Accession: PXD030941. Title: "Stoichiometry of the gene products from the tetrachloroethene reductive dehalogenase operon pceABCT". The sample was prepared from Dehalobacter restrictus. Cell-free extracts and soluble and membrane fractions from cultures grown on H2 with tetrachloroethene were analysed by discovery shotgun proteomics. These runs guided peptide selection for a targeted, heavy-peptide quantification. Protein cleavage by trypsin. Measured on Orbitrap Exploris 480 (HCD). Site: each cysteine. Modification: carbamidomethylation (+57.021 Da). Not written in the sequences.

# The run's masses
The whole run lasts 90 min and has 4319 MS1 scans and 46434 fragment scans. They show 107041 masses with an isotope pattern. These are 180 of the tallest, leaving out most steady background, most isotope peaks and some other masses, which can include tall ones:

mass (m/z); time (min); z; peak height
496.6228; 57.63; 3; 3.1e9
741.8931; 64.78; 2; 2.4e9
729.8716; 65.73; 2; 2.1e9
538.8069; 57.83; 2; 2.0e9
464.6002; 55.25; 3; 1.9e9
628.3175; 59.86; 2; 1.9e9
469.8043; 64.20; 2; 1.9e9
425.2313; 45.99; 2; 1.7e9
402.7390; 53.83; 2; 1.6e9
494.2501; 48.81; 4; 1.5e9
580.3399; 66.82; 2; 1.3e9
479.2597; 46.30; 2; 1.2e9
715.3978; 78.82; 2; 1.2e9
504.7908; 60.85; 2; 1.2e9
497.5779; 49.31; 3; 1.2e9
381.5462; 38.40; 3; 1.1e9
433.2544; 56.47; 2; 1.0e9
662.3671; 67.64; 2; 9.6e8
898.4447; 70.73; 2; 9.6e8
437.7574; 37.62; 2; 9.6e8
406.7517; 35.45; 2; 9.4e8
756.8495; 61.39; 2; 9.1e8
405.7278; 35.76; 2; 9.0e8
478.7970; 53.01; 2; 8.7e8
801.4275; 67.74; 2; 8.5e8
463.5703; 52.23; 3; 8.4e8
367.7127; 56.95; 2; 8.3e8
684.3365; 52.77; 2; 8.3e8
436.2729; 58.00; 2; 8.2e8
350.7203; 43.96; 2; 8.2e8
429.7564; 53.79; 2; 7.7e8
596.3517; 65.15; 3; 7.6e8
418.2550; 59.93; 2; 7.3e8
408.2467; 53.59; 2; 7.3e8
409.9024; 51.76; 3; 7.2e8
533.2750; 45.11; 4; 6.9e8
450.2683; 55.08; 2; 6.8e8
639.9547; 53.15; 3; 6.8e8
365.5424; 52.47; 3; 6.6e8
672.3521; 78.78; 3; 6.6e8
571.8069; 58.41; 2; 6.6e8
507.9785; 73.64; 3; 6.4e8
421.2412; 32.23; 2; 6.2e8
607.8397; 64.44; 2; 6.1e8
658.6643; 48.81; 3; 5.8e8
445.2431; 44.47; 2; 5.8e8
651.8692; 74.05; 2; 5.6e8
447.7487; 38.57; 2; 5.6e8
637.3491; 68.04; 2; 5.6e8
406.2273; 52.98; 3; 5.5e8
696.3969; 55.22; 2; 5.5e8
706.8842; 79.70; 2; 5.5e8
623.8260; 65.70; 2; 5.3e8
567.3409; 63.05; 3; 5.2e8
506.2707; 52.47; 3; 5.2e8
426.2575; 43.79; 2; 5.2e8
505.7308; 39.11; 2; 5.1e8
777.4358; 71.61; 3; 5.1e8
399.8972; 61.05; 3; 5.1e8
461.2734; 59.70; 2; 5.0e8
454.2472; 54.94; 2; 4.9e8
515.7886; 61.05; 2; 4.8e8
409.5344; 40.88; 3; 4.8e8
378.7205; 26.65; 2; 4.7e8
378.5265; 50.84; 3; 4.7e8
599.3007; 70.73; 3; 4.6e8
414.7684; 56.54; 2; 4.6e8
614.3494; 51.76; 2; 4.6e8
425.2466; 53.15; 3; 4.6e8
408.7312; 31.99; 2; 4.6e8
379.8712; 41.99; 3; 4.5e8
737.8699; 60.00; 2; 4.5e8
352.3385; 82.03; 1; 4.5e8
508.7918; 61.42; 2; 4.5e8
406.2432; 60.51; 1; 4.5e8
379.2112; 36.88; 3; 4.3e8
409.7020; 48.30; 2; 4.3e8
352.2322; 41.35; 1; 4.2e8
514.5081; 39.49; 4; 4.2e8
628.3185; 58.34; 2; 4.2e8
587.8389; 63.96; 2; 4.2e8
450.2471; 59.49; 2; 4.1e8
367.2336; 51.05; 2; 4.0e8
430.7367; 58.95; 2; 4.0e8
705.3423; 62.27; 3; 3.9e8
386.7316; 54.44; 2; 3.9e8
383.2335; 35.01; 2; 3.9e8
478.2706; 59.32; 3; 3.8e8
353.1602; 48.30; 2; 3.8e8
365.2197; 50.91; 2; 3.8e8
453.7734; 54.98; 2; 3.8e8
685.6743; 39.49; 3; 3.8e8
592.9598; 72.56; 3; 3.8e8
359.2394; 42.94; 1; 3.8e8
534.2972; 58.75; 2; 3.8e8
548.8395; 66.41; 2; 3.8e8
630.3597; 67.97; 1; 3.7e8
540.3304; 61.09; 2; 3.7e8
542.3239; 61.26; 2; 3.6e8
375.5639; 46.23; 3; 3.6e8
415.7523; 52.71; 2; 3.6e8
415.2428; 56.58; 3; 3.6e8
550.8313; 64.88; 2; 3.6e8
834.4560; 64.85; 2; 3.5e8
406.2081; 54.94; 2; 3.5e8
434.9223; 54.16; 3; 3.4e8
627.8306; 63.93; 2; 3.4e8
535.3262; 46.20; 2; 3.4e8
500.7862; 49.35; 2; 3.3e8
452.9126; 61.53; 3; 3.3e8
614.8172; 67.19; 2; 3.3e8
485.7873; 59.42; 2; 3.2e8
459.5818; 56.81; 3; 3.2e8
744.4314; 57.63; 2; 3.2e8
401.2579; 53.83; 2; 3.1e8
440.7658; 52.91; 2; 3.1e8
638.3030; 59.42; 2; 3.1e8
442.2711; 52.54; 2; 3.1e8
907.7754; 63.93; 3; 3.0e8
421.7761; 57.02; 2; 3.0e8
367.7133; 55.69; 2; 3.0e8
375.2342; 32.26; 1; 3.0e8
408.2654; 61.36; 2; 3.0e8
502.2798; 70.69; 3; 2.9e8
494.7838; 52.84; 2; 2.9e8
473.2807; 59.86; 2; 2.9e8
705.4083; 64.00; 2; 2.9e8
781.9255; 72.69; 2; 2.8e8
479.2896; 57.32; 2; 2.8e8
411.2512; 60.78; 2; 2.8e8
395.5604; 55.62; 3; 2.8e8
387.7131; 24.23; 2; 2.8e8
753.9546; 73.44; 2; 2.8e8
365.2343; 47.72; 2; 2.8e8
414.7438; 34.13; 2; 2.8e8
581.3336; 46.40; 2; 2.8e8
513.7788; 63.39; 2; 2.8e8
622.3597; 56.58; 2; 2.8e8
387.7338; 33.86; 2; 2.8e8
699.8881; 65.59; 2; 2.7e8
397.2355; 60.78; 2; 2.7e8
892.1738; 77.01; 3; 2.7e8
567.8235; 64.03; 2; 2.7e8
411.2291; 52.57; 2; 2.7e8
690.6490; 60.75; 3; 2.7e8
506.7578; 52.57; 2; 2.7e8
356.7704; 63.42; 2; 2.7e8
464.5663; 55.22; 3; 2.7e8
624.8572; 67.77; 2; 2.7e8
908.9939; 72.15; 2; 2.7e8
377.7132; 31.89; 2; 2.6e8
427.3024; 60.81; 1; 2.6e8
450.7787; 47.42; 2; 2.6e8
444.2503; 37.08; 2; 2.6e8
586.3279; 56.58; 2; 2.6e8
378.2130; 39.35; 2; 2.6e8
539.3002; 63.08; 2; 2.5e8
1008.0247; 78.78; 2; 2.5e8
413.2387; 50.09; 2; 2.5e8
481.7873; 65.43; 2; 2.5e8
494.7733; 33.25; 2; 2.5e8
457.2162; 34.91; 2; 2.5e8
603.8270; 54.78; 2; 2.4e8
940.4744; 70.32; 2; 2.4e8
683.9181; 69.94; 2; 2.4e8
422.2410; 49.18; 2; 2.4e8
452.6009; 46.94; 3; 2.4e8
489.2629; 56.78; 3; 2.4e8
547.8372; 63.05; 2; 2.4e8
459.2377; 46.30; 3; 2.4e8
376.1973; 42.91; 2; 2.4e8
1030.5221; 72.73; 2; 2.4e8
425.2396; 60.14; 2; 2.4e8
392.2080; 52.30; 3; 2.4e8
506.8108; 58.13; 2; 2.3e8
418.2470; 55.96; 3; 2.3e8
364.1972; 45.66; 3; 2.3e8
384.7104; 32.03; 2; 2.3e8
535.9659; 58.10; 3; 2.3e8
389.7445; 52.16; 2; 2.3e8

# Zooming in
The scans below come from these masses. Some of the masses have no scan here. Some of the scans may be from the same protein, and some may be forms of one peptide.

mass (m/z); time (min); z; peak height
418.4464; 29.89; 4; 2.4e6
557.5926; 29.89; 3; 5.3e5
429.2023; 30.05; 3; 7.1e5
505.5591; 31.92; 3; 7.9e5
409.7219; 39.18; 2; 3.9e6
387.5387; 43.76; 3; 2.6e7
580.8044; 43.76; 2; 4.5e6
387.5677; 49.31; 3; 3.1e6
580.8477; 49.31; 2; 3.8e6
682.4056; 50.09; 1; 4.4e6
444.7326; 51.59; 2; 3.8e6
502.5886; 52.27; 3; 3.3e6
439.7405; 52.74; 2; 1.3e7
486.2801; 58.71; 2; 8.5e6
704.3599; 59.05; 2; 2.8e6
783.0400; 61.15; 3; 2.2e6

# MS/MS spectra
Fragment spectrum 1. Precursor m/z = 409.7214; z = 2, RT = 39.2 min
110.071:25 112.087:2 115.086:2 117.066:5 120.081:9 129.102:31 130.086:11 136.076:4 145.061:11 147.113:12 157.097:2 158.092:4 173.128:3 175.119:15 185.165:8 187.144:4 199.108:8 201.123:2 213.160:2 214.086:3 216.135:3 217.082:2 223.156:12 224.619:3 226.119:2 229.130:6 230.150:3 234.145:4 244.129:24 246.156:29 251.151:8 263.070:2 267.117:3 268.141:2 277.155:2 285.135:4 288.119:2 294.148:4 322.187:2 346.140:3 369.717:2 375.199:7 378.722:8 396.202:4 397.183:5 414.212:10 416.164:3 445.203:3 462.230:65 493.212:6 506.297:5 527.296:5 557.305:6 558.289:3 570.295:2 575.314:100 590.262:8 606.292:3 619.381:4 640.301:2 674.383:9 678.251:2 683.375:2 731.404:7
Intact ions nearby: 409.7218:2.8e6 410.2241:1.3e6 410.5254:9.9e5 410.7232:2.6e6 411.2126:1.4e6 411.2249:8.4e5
Interpreted peaks: 175.119 (y1), 246.156 (y2), 375.199 (y3), 462.230 (y4), 575.314 (y5), 674.383 (y6), 731.404 (y7), 145.061 (b2), 244.129 (b3), 158.092 (y1-NH3), 229.130 (y2-NH3), 445.203 (y4-NH3), 557.305 (y5-H2O), 558.289 (y5-NH3), 226.119 (b3-H2O), 117.066 (a2), 216.135 (a3), 129.102 (internal GV-CO), 157.097 (internal GV), 173.128 (internal LS-CO), 185.165 (internal VL-CO), 201.123 (internal LS), 213.160 (internal VL), 217.082 (internal SE), 288.119 (internal SEA), 112.087 (R-NH3 immonium)
Peptide candidates:
- SGVLSEAR: almost certain, 99%

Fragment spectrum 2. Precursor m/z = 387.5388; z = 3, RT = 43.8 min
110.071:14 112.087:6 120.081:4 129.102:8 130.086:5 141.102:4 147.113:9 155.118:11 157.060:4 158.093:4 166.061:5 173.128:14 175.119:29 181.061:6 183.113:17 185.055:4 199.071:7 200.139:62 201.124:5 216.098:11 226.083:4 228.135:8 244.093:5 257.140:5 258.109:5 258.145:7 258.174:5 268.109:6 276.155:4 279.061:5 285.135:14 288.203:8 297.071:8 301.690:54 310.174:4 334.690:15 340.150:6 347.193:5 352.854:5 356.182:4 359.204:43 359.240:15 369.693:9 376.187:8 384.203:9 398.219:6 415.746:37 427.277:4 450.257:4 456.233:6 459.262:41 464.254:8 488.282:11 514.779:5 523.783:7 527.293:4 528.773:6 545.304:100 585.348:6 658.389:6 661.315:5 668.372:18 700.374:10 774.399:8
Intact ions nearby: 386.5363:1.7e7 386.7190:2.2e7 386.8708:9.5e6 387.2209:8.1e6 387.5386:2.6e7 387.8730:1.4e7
Interpreted peaks: 175.119 (y1), 258.174 (y4²⁺), 301.690 (y5²⁺), 359.204 (y6²⁺), 415.746 (y7²⁺), 459.262 (y8²⁺), 523.783 (y9²⁺), 244.093 (b2), 158.093 (y1-NH3), 427.277 (y3-NH3), 585.348 (y5-NH3), 700.374 (y6-NH3), 450.257 (y8-H2O²⁺), 514.779 (y9-H2O²⁺), 226.083 (b2-H2O), 216.098 (a2), 112.087 (R-NH3 immonium)
Peptide candidates:
- NESLDSALRR: almost certain, 99%
Likely co-fragmented peptide: VFHLANEAEK, charge 3, m/z 386.54; its peaks: 147.113 (y1), 276.155 (y2), 347.193 (y3), 384.203 (b3), 661.315 (y6), 774.399 (y7)

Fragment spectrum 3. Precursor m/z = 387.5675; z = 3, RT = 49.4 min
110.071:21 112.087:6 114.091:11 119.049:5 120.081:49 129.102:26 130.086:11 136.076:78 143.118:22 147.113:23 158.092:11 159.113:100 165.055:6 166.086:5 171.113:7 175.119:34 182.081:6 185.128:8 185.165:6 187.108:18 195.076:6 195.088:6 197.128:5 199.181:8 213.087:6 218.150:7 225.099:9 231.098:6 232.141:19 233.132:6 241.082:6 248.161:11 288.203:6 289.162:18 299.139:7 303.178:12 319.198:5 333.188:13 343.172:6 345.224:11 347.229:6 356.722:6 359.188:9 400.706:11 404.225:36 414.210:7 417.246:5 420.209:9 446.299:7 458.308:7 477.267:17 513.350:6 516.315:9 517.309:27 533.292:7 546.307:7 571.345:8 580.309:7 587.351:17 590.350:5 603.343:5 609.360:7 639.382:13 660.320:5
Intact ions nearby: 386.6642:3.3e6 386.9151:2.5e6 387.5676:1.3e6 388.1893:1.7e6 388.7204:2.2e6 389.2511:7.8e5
Interpreted peaks: 147.113 (y1), 218.150 (y2), 319.198 (y3), 477.267 (y5), 590.350 (y6), 571.345 (b5), 129.102 (y1-H2O), 130.086 (y1-NH3), 187.108 (y4-NH3²⁺)
Peptide candidates:
- KLDTLISATAK: highly likely, 90%

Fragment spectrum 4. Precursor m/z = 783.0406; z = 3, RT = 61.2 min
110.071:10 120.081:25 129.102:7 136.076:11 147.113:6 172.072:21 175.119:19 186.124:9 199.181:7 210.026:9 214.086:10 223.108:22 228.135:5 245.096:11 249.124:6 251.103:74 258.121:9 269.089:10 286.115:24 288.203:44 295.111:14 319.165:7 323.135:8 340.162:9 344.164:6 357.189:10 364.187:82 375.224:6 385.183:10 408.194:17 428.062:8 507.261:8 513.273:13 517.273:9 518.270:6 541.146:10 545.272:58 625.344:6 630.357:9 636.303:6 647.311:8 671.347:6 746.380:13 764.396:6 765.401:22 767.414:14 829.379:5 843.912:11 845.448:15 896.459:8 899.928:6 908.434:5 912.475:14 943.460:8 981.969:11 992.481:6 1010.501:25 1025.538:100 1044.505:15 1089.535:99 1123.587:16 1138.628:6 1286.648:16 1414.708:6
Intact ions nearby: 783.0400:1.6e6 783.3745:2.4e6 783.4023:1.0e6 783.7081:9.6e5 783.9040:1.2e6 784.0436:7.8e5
Interpreted peaks: 175.119 (y1), 288.203 (y2), 517.273 (y4), 630.357 (y5), 767.414 (y6), 896.459 (y7), 1010.501 (y8), 1123.587 (y9), 1286.648 (y10), 1414.708 (y11), 843.912 (y15²⁺), 908.434 (y16²⁺), 981.969 (y17²⁺), 172.072 (b2), 286.115 (b3), 385.183 (b4), 899.928 (y16-NH3²⁺), 269.089 (b3-NH3), 258.121 (a3), 357.189 (a4), 110.071 (H immonium), 120.081 (F immonium), 136.076 (Y immonium)
Peptide candidates:
- GNNVFEGSGAQYLNEHLNDLR: almost certain, 99%
Likely co-fragmented peptide: SYLIPM(+15.99)VVEQTNR, charge 2, m/z 783.40; its peaks: 251.103 (b2), 364.187 (b3), 518.270 (y4), 647.311 (y5), 746.380 (y6), 845.448 (y7), 992.481 (y8), 1089.535 (y9)

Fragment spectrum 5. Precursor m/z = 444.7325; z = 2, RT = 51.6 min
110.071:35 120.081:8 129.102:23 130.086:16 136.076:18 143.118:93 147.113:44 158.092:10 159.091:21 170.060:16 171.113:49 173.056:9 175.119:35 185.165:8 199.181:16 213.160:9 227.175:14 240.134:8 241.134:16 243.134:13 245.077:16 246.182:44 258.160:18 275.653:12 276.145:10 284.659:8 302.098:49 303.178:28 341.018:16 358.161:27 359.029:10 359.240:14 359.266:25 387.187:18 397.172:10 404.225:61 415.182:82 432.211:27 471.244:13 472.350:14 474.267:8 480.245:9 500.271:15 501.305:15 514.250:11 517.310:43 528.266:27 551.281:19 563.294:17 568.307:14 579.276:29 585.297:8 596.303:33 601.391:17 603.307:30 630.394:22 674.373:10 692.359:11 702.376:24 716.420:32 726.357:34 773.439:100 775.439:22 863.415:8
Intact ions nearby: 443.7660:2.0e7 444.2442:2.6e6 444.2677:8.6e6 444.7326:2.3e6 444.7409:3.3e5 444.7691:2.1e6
Interpreted peaks: 175.119 (y1), 359.240 (y3), 474.267 (y4), 603.307 (y5), 702.376 (y6), 158.092 (y1-NH3), 585.297 (y5-H2O), 258.160 (a2), 159.091 (W immonium)
Peptide candidates:
- WVEDALR: highly likely, 90%

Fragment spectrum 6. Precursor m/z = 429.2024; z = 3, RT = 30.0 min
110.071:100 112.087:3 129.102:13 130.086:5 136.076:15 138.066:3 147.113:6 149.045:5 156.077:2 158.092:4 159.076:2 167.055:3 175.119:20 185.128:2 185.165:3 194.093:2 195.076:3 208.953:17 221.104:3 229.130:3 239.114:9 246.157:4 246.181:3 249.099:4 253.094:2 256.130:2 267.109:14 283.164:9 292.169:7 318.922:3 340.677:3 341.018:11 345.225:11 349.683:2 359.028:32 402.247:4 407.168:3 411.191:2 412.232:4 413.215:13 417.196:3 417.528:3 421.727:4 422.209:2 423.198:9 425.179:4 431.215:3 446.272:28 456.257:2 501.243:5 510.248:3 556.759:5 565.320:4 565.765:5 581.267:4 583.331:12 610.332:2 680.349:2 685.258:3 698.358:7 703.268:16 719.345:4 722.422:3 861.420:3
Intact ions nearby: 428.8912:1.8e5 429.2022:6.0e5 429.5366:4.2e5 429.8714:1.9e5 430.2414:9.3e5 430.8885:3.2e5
Interpreted peaks: 175.119 (y1), 246.157 (y2), 345.225 (y3), 446.272 (y4), 583.331 (y5), 292.169 (y5²⁺), 698.358 (y6), 349.683 (y6²⁺), 861.420 (y7), 431.215 (y7²⁺), 510.248 (y9²⁺), 267.109 (b2), 425.179 (b4), 703.268 (b6), 158.092 (y1-NH3), 229.130 (y2-NH3), 565.320 (y5-H2O), 283.164 (y5-H2O²⁺), 680.349 (y6-H2O), 340.677 (y6-H2O²⁺), 422.209 (y7-H2O²⁺), 501.243 (y9-H2O²⁺), 565.765 (y10-H2O²⁺), 249.099 (b2-H2O), 407.168 (b4-H2O), 685.258 (b6-H2O), 239.114 (a2), 423.198 (p-H2O³⁺), 159.076 (internal GT), 253.094 (internal DH), 110.071 (H immonium), 112.087 (R-NH3 immonium), 136.076 (Y immonium)
Peptide candidates:
- HEGTYDHTVAR: almost certain, 99%

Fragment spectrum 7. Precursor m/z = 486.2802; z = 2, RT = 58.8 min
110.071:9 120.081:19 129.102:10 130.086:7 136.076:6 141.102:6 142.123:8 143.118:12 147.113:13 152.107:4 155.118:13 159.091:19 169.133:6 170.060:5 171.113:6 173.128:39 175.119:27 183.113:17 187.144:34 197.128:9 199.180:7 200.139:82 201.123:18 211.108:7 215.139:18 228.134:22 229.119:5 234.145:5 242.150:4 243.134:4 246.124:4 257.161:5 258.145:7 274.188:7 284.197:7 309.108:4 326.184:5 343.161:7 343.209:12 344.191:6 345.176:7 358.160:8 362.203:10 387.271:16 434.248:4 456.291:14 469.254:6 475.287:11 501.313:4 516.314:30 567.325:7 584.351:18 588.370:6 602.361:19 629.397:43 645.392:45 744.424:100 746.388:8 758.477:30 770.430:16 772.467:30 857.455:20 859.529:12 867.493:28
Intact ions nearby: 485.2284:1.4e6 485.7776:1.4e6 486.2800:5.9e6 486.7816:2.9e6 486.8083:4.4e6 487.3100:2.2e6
Interpreted peaks: 175.119 (y1), 274.188 (y2), 387.271 (y3), 516.314 (y4), 629.397 (y5), 744.424 (y6), 228.134 (b2), 343.161 (b3), 257.161 (y2-NH3), 211.108 (b2-NH3), 200.139 (a2), 358.160 (internal DIE)
Peptide candidates:
- NLDIEIVR: almost certain, 99%
Likely co-fragmented peptide: LTIGLIQSK, charge 2, m/z 486.81; its peaks: 147.113 (y1), 215.139 (b2), 234.145 (y2), 362.203 (y3), 475.287 (y4), 588.370 (y5), 645.392 (y6), 758.477 (y7), 859.529 (y8)

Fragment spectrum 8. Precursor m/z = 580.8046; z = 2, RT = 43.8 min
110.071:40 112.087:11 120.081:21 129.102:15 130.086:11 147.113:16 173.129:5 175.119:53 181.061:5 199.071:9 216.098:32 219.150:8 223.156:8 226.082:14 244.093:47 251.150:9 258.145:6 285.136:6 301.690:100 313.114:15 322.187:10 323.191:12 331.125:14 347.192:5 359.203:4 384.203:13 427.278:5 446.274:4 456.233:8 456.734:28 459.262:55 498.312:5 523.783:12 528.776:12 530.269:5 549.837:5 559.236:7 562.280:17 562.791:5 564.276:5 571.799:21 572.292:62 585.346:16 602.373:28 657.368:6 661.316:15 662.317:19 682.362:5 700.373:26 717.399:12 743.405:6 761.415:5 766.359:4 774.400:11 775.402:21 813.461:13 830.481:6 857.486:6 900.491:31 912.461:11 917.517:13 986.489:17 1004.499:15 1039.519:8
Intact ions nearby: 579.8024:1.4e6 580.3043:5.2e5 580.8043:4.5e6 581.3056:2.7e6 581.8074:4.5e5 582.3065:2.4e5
The same neutral mass as scan 2, in a different charge state and at about the same time. Recurring here: that scan's b2, y1, y5²⁺, y6²⁺, y8²⁺ and y9²⁺.
Interpreted peaks: 175.119 (y1), 602.373 (y5), 301.690 (y5²⁺), 717.399 (y6), 359.203 (y6²⁺), 830.481 (y7), 917.517 (y8), 459.262 (y8²⁺), 523.783 (y9²⁺), 244.093 (b2), 331.125 (b3), 559.236 (b5), 986.489 (b9), 427.278 (y3-NH3), 498.312 (y4-NH3), 585.346 (y5-NH3), 700.373 (y6-NH3), 813.461 (y7-NH3), 900.491 (y8-NH3), 226.082 (b2-H2O), 313.114 (b3-H2O), 216.098 (a2), 571.799 (p-H2O²⁺), 572.292 (p-NH3²⁺), 112.087 (R-NH3 immonium)
Peptide candidates:
- NESLDSALRR: almost certain, 99%
Likely co-fragmented peptide: VFHLANEAEK, charge 2, m/z 579.30; its peaks: 147.113 (y1), 347.192 (y3), 384.203 (b3), 661.316 (y6), 774.400 (y7)

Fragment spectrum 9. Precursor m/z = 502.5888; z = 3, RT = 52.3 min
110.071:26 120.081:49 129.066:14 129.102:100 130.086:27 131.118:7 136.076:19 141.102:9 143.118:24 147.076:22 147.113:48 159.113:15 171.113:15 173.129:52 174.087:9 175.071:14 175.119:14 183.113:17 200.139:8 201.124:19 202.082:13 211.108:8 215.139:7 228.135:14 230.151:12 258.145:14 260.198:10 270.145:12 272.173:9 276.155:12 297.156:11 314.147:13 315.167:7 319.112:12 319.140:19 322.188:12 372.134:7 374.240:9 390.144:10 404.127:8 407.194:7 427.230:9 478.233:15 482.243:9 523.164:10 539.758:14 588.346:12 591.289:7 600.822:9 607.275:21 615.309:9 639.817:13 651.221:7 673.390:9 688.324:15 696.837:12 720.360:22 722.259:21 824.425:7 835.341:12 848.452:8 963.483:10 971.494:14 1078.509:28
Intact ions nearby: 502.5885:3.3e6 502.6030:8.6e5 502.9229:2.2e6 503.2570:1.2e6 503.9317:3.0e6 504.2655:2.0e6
Interpreted peaks: 147.113 (y1), 276.155 (y2), 407.194 (y3), 478.233 (y4), 607.275 (y5), 720.360 (y6), 848.452 (y7), 963.483 (y8), 482.243 (y8²⁺), 1078.509 (y9), 539.758 (y9²⁺), 639.817 (y11²⁺), 696.837 (y12²⁺), 228.135 (b2), 315.167 (b3), 129.102 (y1-H2O), 130.086 (y1-NH3), 258.145 (y2-H2O), 688.324 (y12-NH3²⁺), 211.108 (b2-NH3), 297.156 (b3-H2O), 200.139 (a2)
Peptide candidates:
- INSIDDKLEAMEK: almost certain, 99%

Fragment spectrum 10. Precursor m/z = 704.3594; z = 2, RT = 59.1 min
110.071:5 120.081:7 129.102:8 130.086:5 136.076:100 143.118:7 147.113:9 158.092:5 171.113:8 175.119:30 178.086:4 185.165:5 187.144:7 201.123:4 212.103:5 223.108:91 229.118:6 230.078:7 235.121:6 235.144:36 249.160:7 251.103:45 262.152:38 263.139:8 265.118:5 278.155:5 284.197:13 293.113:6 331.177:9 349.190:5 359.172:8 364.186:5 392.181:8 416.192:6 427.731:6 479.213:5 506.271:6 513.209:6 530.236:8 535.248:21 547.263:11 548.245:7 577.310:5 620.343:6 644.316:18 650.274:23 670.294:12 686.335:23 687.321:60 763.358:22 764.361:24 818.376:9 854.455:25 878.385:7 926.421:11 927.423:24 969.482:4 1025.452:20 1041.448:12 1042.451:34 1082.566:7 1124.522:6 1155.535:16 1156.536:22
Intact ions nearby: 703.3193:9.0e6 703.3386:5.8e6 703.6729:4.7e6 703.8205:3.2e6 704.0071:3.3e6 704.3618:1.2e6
Interpreted peaks: 147.113 (y1), 763.358 (y7), 878.385 (y8), 1025.452 (y9), 1124.522 (y10), 171.113 (b2), 284.197 (b3), 129.102 (y1-H2O), 130.086 (y1-NH3), 143.118 (a2), 120.081 (F immonium)
Peptide candidates:
- GLLVFDGNTENTK: highly likely, 90%
Likely co-fragmented peptide: SYLDYIDSADSR, charge 2, m/z 702.82; its peaks: 175.119 (y1), 251.103 (b2), 262.152 (y2), 364.186 (b3), 479.213 (b4), 535.248 (y5), 650.274 (y6), 926.421 (y8), 1041.448 (y9)

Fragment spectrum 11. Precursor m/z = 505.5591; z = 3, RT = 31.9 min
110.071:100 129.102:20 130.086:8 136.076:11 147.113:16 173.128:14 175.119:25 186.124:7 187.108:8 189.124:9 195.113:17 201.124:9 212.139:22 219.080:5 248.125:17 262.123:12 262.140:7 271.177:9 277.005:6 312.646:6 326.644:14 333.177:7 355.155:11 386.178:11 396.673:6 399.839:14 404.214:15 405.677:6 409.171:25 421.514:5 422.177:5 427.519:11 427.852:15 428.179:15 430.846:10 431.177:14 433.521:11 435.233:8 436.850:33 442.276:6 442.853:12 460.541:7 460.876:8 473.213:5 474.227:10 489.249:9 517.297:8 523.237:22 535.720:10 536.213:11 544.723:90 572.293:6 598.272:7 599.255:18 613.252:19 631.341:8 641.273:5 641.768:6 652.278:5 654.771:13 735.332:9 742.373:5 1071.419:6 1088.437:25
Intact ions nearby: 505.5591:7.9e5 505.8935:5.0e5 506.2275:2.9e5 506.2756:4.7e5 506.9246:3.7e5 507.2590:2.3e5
Interpreted peaks: 189.124 (y2), 386.178 (b3), 523.237 (b4), 262.123 (b4²⁺), 652.278 (b5), 326.644 (b5²⁺), 355.155 (b6²⁺), 405.677 (b7²⁺), 1088.437 (b9), 544.723 (b9²⁺), 613.252 (b10²⁺), 396.673 (b7-H2O²⁺), 1071.419 (b9-NH3), 535.720 (b9-H2O²⁺), 536.213 (b9-NH3²⁺), 654.771 (b11-H2O²⁺), 173.128 (internal TV-CO), 201.124 (internal TV), 110.071 (H immonium), 136.076 (Y immonium)
Peptide candidates:
- NDRHEGTYDHTVA: almost certain, 99%

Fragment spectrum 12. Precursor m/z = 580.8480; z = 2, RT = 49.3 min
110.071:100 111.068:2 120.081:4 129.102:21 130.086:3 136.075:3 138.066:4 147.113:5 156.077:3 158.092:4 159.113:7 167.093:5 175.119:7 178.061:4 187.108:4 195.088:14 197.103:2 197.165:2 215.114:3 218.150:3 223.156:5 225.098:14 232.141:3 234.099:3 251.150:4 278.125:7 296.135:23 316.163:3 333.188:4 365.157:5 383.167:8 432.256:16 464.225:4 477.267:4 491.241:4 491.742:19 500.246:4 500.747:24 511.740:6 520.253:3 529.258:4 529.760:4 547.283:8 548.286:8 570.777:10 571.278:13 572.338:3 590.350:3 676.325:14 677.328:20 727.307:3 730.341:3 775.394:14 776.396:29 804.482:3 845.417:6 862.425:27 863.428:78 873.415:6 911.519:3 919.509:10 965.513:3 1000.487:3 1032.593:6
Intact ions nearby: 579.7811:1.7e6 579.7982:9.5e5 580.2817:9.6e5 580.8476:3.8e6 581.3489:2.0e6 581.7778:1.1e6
Same neutral mass as scan 3, at another charge and at about the same time. The peaks in common include that scan's y1, y2, y5 and y6.
Interpreted peaks: 147.113 (y1), 218.150 (y2), 477.267 (y5), 590.350 (y6), 804.482 (y8), 919.509 (y9), 1032.593 (y10), 129.102 (y1-H2O), 130.086 (y1-NH3), 572.338 (p-NH3²⁺)
Peptide candidates:
- KLDTLISATAK: highly likely, 90%

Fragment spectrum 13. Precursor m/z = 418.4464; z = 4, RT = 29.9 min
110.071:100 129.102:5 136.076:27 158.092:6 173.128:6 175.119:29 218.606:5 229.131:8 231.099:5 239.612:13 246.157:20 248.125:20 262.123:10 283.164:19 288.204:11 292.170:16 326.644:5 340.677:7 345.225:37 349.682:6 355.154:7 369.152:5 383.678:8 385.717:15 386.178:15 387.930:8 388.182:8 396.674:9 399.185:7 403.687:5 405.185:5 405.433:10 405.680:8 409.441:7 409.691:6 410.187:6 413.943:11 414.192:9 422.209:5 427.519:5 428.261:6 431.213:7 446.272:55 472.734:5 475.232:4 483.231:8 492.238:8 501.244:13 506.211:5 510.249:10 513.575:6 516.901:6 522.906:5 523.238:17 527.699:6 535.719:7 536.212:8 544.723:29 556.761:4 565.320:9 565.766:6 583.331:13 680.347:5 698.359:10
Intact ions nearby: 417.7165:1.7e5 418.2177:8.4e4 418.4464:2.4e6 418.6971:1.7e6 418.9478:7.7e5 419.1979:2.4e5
Against scan 11, the neutral mass is about 156.10 Da heavier. Shared peaks include that scan's b3, b4, b4²⁺, b5²⁺, b6²⁺, b7²⁺ and b9²⁺. Shifted by that mass: scan 11's y2 to 345.225 (y3 here).
Interpreted peaks: 175.119 (y1), 246.157 (y2), 345.225 (y3), 446.272 (y4), 583.331 (y5), 292.170 (y5²⁺), 698.359 (y6), 349.682 (y6²⁺), 431.213 (y7²⁺), 510.249 (y9²⁺), 386.178 (b3), 523.238 (b4), 262.123 (b4²⁺), 326.644 (b5²⁺), 355.154 (b6²⁺), 405.680 (b7²⁺), 544.723 (b9²⁺), 158.092 (y1-NH3), 229.131 (y2-NH3), 428.261 (y4-H2O), 565.320 (y5-H2O), 283.164 (y5-H2O²⁺), 680.347 (y6-H2O), 340.677 (y6-H2O²⁺), 422.209 (y7-H2O²⁺), 472.734 (y8-H2O²⁺), 501.244 (y9-H2O²⁺), 565.766 (y10-H2O²⁺), 369.152 (b3-NH3), 506.211 (b4-NH3), 396.674 (b7-H2O²⁺), 535.719 (b9-H2O²⁺), 536.212 (b9-NH3²⁺), 413.943 (p-H2O⁴⁺), 414.192 (p-NH3⁴⁺), 110.071 (H immonium), 136.076 (Y immonium)
Peptide candidates:
- NDRHEGTYDHTVAR: almost certain, 99%

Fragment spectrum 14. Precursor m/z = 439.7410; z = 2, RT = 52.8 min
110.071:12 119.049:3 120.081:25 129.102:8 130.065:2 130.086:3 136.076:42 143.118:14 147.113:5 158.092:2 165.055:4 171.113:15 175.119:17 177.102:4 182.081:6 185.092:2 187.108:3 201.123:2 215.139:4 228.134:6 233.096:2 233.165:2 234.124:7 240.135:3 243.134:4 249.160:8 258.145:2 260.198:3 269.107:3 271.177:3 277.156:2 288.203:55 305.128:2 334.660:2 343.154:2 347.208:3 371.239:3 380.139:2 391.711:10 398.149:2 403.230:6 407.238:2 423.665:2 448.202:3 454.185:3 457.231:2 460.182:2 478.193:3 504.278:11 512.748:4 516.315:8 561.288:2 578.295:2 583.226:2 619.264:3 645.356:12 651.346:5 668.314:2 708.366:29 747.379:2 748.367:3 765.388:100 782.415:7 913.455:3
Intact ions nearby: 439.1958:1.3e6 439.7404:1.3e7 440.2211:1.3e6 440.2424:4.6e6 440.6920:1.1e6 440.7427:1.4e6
Interpreted peaks: 175.119 (y1), 288.203 (y2), 403.230 (y3), 504.278 (y4), 651.346 (y5), 708.366 (y6), 765.388 (y7), 171.113 (b2), 228.134 (b3), 158.092 (y1-NH3), 271.177 (y2-NH3), 747.379 (y7-H2O), 748.367 (y7-NH3), 143.118 (a2), 120.081 (F immonium)
Peptide candidates:
- IGGFTDIR: almost certain, 99%
Likely co-fragmented peptide: YLEMHELVER, charge 3, m/z 440.22; its peaks: 277.156 (b2), 516.315 (y4), 645.356 (y5), 782.415 (y6), 913.455 (y7)

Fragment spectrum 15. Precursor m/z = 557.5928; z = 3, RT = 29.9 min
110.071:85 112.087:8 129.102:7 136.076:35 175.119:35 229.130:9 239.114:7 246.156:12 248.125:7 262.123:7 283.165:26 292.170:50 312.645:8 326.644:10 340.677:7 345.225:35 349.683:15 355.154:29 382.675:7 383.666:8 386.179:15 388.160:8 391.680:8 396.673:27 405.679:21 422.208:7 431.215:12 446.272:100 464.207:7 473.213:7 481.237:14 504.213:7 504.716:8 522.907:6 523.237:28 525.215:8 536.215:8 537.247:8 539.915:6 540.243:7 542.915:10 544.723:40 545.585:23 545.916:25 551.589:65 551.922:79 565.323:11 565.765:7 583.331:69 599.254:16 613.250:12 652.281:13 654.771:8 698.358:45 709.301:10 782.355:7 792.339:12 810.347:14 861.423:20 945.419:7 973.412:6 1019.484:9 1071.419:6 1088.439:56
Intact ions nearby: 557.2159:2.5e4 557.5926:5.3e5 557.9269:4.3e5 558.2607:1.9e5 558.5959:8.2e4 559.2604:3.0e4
Same neutral mass as scan 13, at another charge and at about the same time. Recurring here: scan 13's y2, y3, y4, y5, y5²⁺, y6, y6²⁺ and y7²⁺.
Interpreted peaks: 175.119 (y1), 246.156 (y2), 345.225 (y3), 446.272 (y4), 583.331 (y5), 292.170 (y5²⁺), 698.358 (y6), 349.683 (y6²⁺), 861.423 (y7), 431.215 (y7²⁺), 1019.484 (y9), 481.237 (y12³⁺), 386.179 (b3), 523.237 (b4), 262.123 (b4²⁺), 652.281 (b5), 326.644 (b5²⁺), 709.301 (b6), 355.154 (b6²⁺), 810.347 (b7), 405.679 (b7²⁺), 973.412 (b8), 1088.439 (b9), 544.723 (b9²⁺), 613.250 (b10²⁺), 229.130 (y2-NH3), 565.323 (y5-H2O), 283.165 (y5-H2O²⁺), 340.677 (y6-H2O²⁺), 422.208 (y7-H2O²⁺), 565.765 (y10-H2O²⁺), 792.339 (b7-H2O), 396.673 (b7-H2O²⁺), 1071.419 (b9-NH3), 536.215 (b9-NH3²⁺), 654.771 (b11-H2O²⁺), 782.355 (a7), 945.419 (a8), 551.589 (p-H2O³⁺), 551.922 (p-NH3³⁺), 239.114 (internal HT), 110.071 (H immonium), 112.087 (R-NH3 immonium), 136.076 (Y immonium)
Peptide candidates:
- NDRHEGTYDHTVAR: almost certain, 99%

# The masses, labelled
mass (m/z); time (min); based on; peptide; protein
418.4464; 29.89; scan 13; NDRHEGTYDHTVAR; rlmD
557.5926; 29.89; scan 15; NDRHEGTYDHTVAR; rlmD
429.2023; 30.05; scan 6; HEGTYDHTVAR; rlmD
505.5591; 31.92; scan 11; NDRHEGTYDHTVA; rlmD
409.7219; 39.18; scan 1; SGVLSEAR; rpsU
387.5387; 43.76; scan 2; NESLDSALRR; rpsU
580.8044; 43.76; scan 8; NESLDSALRR; rpsU
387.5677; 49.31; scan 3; KLDTLISATAK; Uncharacterized protein (A0A857DHF5)
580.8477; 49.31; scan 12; KLDTLISATAK; Uncharacterized protein (A0A857DHF5)
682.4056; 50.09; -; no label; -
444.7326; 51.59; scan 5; WVEDALR; rlmD
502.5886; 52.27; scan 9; INSIDDKLEAMEK; Uncharacterized protein (A0A857DHF5)
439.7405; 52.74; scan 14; IGGFTDIR; rlmD
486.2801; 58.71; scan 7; NLDIEIVR; rlmD
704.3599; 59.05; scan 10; GLLVFDGNTENTK; rlmD
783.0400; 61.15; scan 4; GNNVFEGSGAQYLNEHLNDLR; rlmD

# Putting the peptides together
- Scans 1, 2 and 8: 2 peptides of Small ribosomal subunit protein bS21 (rpsU, A0A857DHG8). These scans cover residues 9-18 and 26-33 of its 58 residues.
- Scans 3, 9 and 12: 2 peptides of Uncharacterized protein (GQ588_05110, A0A857DHF5). These scans cover residues 18-30 and 42-52 of its 63 residues.
- Scans 4, 5, 6, 7, 10, 11, 13, 14 and 15: 8 peptides of 23S rRNA (Uracil(1939)-C(5))-methyltransferase RlmD (rlmD, A0A857DIF0). These scans cover residues 5-18, 26-33, 117-123, 125-132, 213-225 and 252-272 of its 452 residues.